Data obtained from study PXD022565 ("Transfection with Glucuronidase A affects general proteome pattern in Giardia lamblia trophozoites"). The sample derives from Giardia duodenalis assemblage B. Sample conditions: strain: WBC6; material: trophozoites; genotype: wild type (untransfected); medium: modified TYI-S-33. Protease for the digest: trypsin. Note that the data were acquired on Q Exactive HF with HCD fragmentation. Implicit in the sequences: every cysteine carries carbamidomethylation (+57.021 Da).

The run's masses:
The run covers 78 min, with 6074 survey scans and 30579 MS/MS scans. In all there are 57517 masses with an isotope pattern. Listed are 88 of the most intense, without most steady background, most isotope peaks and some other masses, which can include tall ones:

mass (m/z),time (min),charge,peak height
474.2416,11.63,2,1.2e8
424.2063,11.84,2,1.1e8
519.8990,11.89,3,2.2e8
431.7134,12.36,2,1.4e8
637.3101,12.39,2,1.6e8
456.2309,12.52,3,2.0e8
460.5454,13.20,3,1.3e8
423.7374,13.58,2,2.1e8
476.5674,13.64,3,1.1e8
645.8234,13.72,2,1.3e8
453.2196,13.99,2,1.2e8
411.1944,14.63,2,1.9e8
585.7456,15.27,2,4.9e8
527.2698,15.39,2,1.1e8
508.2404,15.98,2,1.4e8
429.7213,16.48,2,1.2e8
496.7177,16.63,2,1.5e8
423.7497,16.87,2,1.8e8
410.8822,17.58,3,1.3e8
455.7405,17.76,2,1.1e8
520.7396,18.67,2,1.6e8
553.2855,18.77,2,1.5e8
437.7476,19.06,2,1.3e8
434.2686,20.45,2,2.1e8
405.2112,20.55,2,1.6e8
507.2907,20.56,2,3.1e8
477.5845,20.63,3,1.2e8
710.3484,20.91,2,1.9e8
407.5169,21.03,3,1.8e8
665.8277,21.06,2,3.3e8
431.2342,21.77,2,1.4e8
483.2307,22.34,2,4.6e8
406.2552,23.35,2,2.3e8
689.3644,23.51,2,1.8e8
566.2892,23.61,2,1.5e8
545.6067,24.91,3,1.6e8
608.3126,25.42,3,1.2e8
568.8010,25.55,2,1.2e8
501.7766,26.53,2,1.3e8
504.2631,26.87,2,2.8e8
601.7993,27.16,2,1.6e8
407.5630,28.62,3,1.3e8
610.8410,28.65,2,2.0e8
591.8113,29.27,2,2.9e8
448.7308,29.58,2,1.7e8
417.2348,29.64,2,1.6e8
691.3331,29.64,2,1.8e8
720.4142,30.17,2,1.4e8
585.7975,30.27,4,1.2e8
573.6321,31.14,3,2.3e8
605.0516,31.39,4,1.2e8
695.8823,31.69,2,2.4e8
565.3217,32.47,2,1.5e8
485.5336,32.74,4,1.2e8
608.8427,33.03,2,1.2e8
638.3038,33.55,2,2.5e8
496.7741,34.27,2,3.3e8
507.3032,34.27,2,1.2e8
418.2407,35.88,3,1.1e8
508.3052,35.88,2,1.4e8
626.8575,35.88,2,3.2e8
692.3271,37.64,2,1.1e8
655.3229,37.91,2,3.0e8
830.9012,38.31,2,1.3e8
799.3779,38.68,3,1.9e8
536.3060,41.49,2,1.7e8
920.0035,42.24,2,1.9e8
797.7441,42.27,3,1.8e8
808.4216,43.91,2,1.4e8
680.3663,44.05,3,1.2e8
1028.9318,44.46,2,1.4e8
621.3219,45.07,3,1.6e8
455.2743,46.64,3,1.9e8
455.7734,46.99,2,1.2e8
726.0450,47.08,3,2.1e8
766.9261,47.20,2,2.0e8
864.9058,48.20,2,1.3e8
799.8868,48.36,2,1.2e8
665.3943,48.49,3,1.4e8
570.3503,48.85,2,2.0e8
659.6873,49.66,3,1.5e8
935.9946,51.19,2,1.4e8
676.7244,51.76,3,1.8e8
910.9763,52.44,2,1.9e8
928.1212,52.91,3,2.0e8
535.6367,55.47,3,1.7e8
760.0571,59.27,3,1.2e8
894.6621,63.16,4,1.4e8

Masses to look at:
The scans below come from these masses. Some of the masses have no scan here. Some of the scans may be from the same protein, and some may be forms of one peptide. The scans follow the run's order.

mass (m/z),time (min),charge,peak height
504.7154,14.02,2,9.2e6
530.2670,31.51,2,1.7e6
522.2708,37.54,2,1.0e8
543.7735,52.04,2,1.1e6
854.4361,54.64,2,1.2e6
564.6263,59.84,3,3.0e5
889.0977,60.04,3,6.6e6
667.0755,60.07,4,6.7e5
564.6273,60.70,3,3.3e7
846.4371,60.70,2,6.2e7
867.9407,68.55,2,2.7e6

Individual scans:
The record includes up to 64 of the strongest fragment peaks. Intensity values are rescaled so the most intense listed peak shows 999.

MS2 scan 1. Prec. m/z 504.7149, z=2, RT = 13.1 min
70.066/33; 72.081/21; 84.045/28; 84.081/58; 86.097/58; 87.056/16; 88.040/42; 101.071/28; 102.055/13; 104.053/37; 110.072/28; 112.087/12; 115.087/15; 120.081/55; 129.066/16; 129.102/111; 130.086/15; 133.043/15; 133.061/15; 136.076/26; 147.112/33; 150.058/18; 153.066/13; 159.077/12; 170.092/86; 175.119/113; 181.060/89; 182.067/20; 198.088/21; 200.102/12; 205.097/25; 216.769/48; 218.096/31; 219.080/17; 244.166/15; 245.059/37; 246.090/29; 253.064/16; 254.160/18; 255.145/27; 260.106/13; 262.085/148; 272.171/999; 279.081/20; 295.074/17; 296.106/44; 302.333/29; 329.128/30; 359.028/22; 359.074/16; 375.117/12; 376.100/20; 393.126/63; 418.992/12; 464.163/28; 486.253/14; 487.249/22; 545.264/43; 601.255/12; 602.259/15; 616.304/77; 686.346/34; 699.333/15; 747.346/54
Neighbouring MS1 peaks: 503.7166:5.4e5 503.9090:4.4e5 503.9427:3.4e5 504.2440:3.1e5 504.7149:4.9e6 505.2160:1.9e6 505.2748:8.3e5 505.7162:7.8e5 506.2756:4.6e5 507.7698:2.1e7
Fragment annotation:
70.066	Imm-P
87.056	a1
88.040	Imm-D
104.053	Imm-M
112.087	Imm-R-NH3
159.077	int(AS)
175.119	y1
198.088	b2-CH4SO
245.059	b2-NH3
254.160	y2-H2O
255.145	y2-NH3
262.085	b2
272.171	y2
279.081	int(M(+15.99)M)
329.128	b3-CH4SO
375.117	b3-H2O
376.100	b3-NH3
393.126	b3
464.163	b4
545.264	y5
616.304	y6
747.346	y7
Possible identities: {"NM(+15.99)MAASDPR": "almost certain"}
Source protein: Tubulin beta chain (QR46_4886, A0A132NM57)

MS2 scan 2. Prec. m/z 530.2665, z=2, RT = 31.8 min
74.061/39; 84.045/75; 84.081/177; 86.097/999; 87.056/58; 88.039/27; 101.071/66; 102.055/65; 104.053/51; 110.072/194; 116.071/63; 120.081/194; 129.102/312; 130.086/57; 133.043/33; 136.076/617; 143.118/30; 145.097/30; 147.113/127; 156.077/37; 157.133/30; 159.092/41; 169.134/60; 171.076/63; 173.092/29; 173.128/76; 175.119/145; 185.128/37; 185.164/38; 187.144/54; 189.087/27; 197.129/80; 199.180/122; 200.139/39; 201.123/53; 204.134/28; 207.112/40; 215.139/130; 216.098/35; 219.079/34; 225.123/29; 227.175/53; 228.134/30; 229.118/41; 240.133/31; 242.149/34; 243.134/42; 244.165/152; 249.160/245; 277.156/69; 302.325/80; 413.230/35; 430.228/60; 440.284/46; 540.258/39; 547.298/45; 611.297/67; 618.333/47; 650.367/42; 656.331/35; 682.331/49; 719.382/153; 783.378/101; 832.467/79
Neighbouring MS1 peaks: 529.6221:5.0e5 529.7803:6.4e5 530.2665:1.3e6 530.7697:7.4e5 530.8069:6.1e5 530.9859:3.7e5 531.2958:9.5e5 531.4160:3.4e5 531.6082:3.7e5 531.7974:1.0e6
Fragment annotation:
74.061	Imm-T
86.097	Imm-L/I
104.053	Imm-M
120.081	Imm-F
136.076	Imm-Y
145.097	int(TA-CO)
173.092	int(TA)
175.119	y1
187.144	int(LT-CO)
197.129	int(LT-H2O)
215.139	int(LT)
219.079	int(AM(+15.99))
249.160	a2
277.156	b2
540.258	y4
547.298	y5-CH4SO
611.297	y5
618.333	y6-CH4SO
682.331	y6
719.382	y7-CH4SO
783.378	y7
832.467	y8-CH4SO
Possible identities: {"YLTAAAM(+15.99)FR": "almost certain"}
Source protein: Tubulin beta chain (QR46_4886, A0A132NM57)

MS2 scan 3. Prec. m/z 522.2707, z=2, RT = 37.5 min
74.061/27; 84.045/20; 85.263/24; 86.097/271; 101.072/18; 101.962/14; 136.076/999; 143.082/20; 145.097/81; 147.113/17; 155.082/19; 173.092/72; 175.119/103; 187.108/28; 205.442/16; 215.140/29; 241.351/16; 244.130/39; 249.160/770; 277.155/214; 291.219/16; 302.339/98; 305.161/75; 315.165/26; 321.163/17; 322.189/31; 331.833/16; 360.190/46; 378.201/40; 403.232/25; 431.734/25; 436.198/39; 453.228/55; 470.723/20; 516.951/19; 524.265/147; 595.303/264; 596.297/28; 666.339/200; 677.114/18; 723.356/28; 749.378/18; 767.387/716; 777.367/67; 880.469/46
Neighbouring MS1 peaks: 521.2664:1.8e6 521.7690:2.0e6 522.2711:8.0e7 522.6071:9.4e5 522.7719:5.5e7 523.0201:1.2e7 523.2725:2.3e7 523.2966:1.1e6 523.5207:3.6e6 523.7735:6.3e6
Relative to scan 2, the neutral mass is about 15.99 Da lighter. Recurring here: scan 2's b2 and y1. Shifted by that mass: scan 2's y4 to 524.265, y5 to 595.303, y6 to 666.339, y7 to 767.387.
Fragment annotation:
74.061	Imm-T
86.097	Imm-L/I
136.076	Imm-Y
143.082	int(AA)
145.097	int(TA-CO)
155.082	int(TA-H2O)
173.092	int(TA)
175.119	y1
215.140	int(LT)
244.130	int(TAA)
249.160	a2
277.155	b2
305.161	y2-NH3
315.165	int(TAAA)
322.189	y2
360.190	b3-H2O
378.201	b3
431.734	y8-H2O^2+
436.198	y3-NH3
453.228	y3
524.265	y4
595.303	y5
666.339	y6
749.378	y7-H2O
767.387	y7
880.469	y8
Possible identities: {"YLTAAAMFR": "almost certain"}
Source protein: Tubulin beta chain (QR46_4886, A0A132NM57)

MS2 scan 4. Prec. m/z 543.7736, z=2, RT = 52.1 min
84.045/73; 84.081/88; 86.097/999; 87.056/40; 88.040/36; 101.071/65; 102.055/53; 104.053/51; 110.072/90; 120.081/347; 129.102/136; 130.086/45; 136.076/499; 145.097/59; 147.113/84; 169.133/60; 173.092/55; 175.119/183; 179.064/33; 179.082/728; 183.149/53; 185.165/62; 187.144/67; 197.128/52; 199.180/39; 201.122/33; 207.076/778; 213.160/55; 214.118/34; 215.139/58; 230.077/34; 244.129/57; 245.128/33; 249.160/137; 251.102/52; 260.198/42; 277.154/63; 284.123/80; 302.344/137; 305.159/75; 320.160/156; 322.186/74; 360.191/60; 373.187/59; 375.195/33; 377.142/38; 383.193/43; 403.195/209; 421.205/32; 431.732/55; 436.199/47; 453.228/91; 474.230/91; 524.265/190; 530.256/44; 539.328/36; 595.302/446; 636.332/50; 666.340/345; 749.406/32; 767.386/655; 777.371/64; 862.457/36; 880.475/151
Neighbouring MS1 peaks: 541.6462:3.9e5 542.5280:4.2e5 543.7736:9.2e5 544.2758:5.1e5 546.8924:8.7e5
Against scan 3, this peptide measures about 43.01 Da heavier. The peaks in common include that scan's y1, y2, y3, y4, y5, y6, y7 and y8. Moved by the same mass: scan 3's b2 to 320.160, b3 to 421.205.
Fragment annotation:
86.097	Imm-L/I
104.053	Imm-M
120.081	Imm-F
136.076	Imm-Y
145.097	int(TA-CO)
173.092	int(TA)
175.119	y1
179.082	a1
187.144	int(LT-CO)
197.128	int(LT-H2O)
207.076	b1
214.118	int(AAA)
215.139	int(LT)
244.129	int(TAA)
305.159	y2-NH3
320.160	b2
322.186	y2
375.195	y7-H2O^2+
403.195	b3-H2O
421.205	b3
431.732	y8-H2O^2+
436.199	y3-NH3
453.228	y3
474.230	b4-H2O
524.265	y4
595.302	y5
666.340	y6
767.386	y7
862.457	y8-H2O
880.475	y8
Possible identities: {"(+43.01)-YLTAAAMFR": "highly likely"}
Source protein: Tubulin beta chain (QR46_4886, A0A132NM57)

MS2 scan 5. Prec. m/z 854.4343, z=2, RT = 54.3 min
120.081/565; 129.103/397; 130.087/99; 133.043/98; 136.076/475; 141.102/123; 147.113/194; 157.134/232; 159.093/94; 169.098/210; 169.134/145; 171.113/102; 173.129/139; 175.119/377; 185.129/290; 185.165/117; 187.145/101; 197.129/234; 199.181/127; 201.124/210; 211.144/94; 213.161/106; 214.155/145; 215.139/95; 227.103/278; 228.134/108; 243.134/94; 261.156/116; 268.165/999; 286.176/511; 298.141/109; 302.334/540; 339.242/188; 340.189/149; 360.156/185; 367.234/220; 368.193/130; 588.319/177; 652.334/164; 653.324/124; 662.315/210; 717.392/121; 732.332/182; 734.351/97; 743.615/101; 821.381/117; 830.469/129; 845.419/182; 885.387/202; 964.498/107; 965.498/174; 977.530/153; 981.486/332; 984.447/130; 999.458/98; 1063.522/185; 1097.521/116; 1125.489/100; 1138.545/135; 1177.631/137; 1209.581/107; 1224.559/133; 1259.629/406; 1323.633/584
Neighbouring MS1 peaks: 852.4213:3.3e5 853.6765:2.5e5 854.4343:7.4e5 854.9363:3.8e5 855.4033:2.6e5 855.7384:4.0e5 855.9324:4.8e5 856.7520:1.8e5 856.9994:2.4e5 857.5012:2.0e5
Fragment annotation:
120.081	Imm-F
129.103	y1-H2O
130.087	y1-NH3
147.113	y1
157.134	a2
185.129	b2
261.156	y2
268.165	b3-H2O
286.176	b3
340.189	int(PEL)
367.234	b4-H2O
662.315	y11^2+
734.351	y6-CH4SO
821.381	y7-CH4SO
845.419	precursor-H2O^2+
885.387	y7
984.447	y8
1097.521	y9
1259.629	y11-CH4SO
1323.633	y11
Possible identities: {"ALTVPELVSQM(+15.99)FDNK": "almost certain"}
Source protein: Tubulin beta chain (QR46_4886, A0A132NM57)

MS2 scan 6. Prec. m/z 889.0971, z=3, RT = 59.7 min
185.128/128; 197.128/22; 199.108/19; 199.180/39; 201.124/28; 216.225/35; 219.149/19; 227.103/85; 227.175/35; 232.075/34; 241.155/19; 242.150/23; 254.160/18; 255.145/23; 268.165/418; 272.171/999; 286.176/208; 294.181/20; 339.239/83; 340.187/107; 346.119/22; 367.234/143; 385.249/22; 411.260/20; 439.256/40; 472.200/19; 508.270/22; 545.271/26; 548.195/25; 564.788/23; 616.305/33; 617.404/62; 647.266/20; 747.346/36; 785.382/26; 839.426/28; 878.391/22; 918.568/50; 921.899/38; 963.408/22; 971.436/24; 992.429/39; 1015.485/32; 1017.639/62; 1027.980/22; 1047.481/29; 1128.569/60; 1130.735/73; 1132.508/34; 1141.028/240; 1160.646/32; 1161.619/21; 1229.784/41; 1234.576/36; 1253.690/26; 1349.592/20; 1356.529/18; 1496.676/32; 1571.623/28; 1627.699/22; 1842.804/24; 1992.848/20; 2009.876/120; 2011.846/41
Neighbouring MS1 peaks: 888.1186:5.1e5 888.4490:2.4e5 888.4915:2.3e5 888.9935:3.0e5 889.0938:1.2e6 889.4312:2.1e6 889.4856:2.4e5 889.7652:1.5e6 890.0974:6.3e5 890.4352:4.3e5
Compared with scan 5, this peptide measures about 957.42 Da heavier. Shared peaks include that scan's b2 and b3. Moved by the same mass, divided by the ion's charge: that scan's y7 to 1842.804 (y16 here), y11^2+ to 1141.028 (y20^2+ here).
Fragment annotation:
185.128	b2
197.128	int(VP)
199.108	int(PE-CO)
201.124	int(TV)
227.103	int(PE)
254.160	y2-H2O
255.145	y2-NH3
268.165	b3-H2O
272.171	y2
286.176	b3
340.187	int(PEL)
367.234	b4-H2O
385.249	b4
411.260	int(LTVP)
439.256	int(VPEL)
545.271	y5
616.305	y6
747.346	y7
878.391	y8
921.899	y16^2+
971.436	y17^2+
992.429	y9
1027.980	y18^2+
1132.508	y20-NH3^2+
1141.028	y20^2+
1234.576	y11
1349.592	y12
1496.676	y13
1627.699	y14
1842.804	y16
Possible identities: {"ALTVPELVSQMFDNKNMMAASDPR": "almost certain"}
Source protein: Tubulin beta chain (QR46_4886, A0A132NM57)

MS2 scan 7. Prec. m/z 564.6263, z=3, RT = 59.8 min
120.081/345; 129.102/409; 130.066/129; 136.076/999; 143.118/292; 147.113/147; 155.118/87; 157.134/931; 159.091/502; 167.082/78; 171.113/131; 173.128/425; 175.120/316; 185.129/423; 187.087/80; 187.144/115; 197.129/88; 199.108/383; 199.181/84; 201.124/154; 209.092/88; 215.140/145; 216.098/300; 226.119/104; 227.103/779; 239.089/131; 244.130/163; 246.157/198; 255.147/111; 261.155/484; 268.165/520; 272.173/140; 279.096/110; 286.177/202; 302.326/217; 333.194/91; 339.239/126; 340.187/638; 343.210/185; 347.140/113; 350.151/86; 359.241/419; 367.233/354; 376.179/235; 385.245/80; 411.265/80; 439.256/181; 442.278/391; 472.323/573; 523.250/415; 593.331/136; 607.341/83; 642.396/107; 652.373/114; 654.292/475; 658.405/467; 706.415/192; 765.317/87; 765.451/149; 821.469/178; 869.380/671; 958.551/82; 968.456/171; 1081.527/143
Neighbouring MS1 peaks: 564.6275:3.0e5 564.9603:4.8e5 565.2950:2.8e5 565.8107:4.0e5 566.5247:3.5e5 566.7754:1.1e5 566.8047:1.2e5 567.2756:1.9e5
Compared with scan 5, this peptide measures about 16.00 Da lighter. The peaks in common include that scan's b2, b3, y1 and y2. Shifted by that mass: that scan's y7 to 869.380, y8 to 968.456, y9 to 1081.527.
Fragment annotation:
120.081	Imm-F
129.102	y1-H2O
147.113	y1
157.134	a2
185.129	b2
244.130	y2-NH3
261.155	y2
268.165	b3-H2O
286.177	b3
340.187	int(PEL)
347.140	int(SQM)
367.233	b4-H2O
376.179	y3
385.245	b4
439.256	int(VPEL)
523.250	y4
593.331	b6-H2O
654.292	y5
706.415	b7-H2O
765.317	y6-NH3
869.380	y7
968.456	y8
1081.527	y9
Possible identities: {"ALTVPELVSQMFDNK": "almost certain"}
Source protein: Tubulin beta chain (QR46_4886, A0A132NM57)

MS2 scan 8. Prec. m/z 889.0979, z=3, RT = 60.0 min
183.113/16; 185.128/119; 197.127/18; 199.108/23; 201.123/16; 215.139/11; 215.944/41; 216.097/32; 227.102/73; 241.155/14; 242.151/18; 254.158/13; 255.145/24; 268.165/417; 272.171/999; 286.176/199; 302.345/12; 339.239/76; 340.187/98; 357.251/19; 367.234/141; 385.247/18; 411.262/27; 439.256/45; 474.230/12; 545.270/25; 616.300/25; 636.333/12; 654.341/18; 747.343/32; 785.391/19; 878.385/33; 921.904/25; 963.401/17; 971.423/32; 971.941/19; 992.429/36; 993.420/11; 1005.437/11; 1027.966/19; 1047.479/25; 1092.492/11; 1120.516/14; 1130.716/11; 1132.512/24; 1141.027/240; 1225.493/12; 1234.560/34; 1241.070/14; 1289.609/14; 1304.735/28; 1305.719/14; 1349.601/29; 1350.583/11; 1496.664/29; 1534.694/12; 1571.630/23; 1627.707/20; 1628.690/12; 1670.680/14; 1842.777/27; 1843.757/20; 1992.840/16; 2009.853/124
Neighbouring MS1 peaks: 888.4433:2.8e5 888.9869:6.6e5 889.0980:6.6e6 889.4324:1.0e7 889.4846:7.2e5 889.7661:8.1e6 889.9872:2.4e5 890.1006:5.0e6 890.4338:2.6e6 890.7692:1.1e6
The same precursor as scan 6 and at about the same time. Shared peaks include scan 6's y12, y13, y14, y16, y16^2+, y17^2+, y18^2+ and y20^2+.
Fragment annotation:
183.113	int(TV-H2O)
185.128	b2
197.127	int(VP)
199.108	int(PE-CO)
201.123	int(TV)
215.139	int(LT)
216.097	int(SQ)
227.102	int(PE)
255.145	y2-NH3
268.165	b3-H2O
272.171	y2
286.176	b3
340.187	int(PEL)
357.251	a4
367.234	b4-H2O
385.247	b4
411.262	int(LTVP)
439.256	int(VPEL)
474.230	y4
545.270	y5
616.300	y6
654.341	int(PELVSQ)
747.343	y7
878.385	y8
921.904	y16^2+
971.423	y17^2+
992.429	y9
1027.966	y18^2+
1092.492	y19^2+
1120.516	y10
1132.512	y20-NH3^2+
1141.027	y20^2+
1234.560	y11
1241.070	y22^2+
1349.601	y12
1496.664	y13
1627.707	y14
1842.777	y16
Possible identities: {"ALTVPELVSQMFDNKNMMAASDPR": "almost certain"}
Source protein: Tubulin beta chain (QR46_4886, A0A132NM57)

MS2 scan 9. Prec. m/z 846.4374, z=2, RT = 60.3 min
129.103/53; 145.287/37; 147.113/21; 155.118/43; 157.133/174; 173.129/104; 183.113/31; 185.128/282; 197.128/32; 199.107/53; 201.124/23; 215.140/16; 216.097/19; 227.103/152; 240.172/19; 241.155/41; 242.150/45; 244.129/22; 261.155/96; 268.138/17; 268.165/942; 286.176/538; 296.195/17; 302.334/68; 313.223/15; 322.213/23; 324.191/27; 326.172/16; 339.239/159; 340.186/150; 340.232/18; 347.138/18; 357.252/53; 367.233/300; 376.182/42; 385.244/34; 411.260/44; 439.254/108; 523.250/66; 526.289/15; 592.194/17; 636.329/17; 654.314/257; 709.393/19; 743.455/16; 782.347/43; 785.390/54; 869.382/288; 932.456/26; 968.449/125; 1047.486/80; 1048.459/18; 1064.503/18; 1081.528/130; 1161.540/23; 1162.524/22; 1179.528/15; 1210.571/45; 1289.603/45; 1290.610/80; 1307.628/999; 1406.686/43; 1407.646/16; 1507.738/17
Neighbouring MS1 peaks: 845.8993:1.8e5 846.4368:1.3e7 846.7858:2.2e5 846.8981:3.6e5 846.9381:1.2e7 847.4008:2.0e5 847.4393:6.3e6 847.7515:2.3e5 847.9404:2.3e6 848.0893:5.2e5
Same neutral mass as scan 7, in a different charge state and at about the same time. Recurring here: scan 7's b4, y1, y2, y3, y4, y7, y8 and y9.
Fragment annotation:
129.103	y1-H2O
147.113	y1
157.133	a2
173.129	int(TV-CO)
183.113	int(TV-H2O)
185.128	b2
197.128	int(VP)
199.107	int(PE-CO)
201.124	int(TV)
215.140	int(LT)
216.097	int(SQ)
227.103	int(PE)
244.129	y2-NH3
261.155	y2
268.165	b3-H2O
286.176	b3
326.172	int(VPE)
340.186	int(PEL)
347.138	int(SQM)
357.252	a4
367.233	b4-H2O
376.182	y3
385.244	b4
411.260	int(LTVP)
439.254	int(VPEL)
523.250	y4
526.289	int(PELVS)
654.314	y11^2+
782.347	y6
869.382	y7
968.449	y8
1064.503	y9-NH3
1081.528	y9
1210.571	y10
1290.610	y11-NH3
1307.628	y11
1406.686	y12
1507.738	y13
Possible identities: {"ALTVPELVSQMFDNK": "almost certain"}
Source protein: Tubulin beta chain (QR46_4886, A0A132NM57)

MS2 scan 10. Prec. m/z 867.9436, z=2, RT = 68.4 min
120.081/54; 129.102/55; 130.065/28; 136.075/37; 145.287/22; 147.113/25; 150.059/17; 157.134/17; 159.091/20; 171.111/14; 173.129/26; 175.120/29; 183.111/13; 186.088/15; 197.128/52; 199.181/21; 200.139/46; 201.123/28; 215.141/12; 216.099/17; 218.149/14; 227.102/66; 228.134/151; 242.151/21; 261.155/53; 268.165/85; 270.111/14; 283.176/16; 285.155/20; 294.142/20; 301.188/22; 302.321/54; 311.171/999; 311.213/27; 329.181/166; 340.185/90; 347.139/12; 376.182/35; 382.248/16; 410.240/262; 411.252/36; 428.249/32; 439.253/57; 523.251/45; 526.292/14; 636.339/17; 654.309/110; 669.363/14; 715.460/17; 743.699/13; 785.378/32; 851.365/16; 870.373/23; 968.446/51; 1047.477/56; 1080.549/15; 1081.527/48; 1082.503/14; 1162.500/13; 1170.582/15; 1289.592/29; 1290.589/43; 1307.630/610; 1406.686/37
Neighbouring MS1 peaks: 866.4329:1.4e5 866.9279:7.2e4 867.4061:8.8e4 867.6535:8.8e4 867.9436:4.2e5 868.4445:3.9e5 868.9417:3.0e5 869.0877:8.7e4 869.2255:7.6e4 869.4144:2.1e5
Relative to scan 9, the neutral mass is about 43.01 Da heavier. Shared peaks include scan 9's y2, y3, y4, y8, y9, y11, y11^2+ and y12. Shifted by that mass: scan 9's b2 to 228.134, b3 to 329.181, b4 to 428.249.
Fragment annotation:
120.081	Imm-F
129.102	y1-H2O
147.113	y1
173.129	int(TV-CO)
183.111	int(TV-H2O)
197.128	int(VP)
200.139	a2
201.123	int(TV)
216.099	int(SQ)
227.102	int(PE)
228.134	b2
261.155	y2
301.188	a3
311.171	b3-H2O
329.181	b3
340.185	int(PEL)
347.139	int(SQM)
376.182	y3
410.240	b4-H2O
428.249	b4
439.253	int(VPEL)
523.251	y4
636.339	b6-H2O
654.309	y11^2+
851.365	y7-H2O
968.446	y8
1081.527	y9
1290.589	y11-NH3
1307.630	y11
1406.686	y12
Possible identities: {"(+43.01)-ALTVPELVSQMFDNK": "highly likely"}
Source protein: Tubulin beta chain (QR46_4886, A0A132NM57)

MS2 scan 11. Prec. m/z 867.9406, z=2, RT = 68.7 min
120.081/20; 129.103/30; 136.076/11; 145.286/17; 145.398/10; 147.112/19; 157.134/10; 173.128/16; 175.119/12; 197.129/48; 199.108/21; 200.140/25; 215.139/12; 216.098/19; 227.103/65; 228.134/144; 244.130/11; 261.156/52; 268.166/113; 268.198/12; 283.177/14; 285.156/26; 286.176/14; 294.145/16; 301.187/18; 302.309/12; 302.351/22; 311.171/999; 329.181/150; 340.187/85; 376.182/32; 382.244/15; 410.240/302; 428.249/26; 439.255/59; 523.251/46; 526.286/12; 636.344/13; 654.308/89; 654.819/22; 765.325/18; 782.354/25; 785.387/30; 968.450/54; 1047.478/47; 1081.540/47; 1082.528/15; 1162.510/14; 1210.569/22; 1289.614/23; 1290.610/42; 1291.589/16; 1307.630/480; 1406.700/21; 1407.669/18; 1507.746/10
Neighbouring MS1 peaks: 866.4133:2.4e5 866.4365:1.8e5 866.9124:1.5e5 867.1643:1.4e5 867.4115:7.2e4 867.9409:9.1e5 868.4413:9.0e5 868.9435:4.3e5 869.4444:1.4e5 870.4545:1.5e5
The same precursor as scan 10 and at about the same time. Shared peaks include scan 10's y1, y2, y3, y4, y8, y9, y11 and y12.
Fragment annotation:
120.081	Imm-F
129.103	y1-H2O
147.112	y1
197.129	int(VP)
199.108	int(PE-CO)
200.140	a2
215.139	int(LT)
216.098	int(SQ)
227.103	int(PE)
228.134	b2
244.130	y2-NH3
261.156	y2
301.187	a3
311.171	b3-H2O
329.181	b3
340.187	int(PEL)
376.182	y3
410.240	b4-H2O
428.249	b4
439.255	int(VPEL)
523.251	y4
526.286	int(PELVS)
765.325	y6-NH3
782.354	y6
968.450	y8
1081.540	y9
1210.569	y10
1289.614	y11-H2O
1290.610	y11-NH3
1307.630	y11
1406.700	y12
1507.746	y13
Possible identities: {"(+43.01)-ALTVPELVSQMFDNK": "highly likely"}
Source protein: Tubulin beta chain (QR46_4886, A0A132NM57)

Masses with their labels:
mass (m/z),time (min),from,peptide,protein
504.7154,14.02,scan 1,NM(+15.99)MAASDPR,Tubulin beta chain (A0A132NM57)
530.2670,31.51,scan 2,YLTAAAM(+15.99)FR,Tubulin beta chain (A0A132NM57)
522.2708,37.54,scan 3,YLTAAAMFR,Tubulin beta chain (A0A132NM57)
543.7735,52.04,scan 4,(+43.01)-YLTAAAMFR,Tubulin beta chain (A0A132NM57)
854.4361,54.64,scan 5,ALTVPELVSQM(+15.99)FDNK,Tubulin beta chain (A0A132NM57)
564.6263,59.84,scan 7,ALTVPELVSQMFDNK,Tubulin beta chain (A0A132NM57)
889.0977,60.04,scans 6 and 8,ALTVPELVSQMFDNKNMMAASDPR,Tubulin beta chain (A0A132NM57)
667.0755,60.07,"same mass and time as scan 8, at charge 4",ALTVPELVSQMFDNKNMMAASDPR,Tubulin beta chain (A0A132NM57)
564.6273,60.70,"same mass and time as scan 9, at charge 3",ALTVPELVSQMFDNK,Tubulin beta chain (A0A132NM57)
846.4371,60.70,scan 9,ALTVPELVSQMFDNK,Tubulin beta chain (A0A132NM57)
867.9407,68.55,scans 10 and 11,(+43.01)-ALTVPELVSQMFDNK,Tubulin beta chain (A0A132NM57)

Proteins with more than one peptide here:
- Scans 1, 2, 3, 4, 5, 6, 7, 8, 9, 10 and 11: 4 peptides of Tubulin beta chain (QR46_4886, A0A132NM57). These scans cover residues 283-306 and 310-318 of its 447 residues.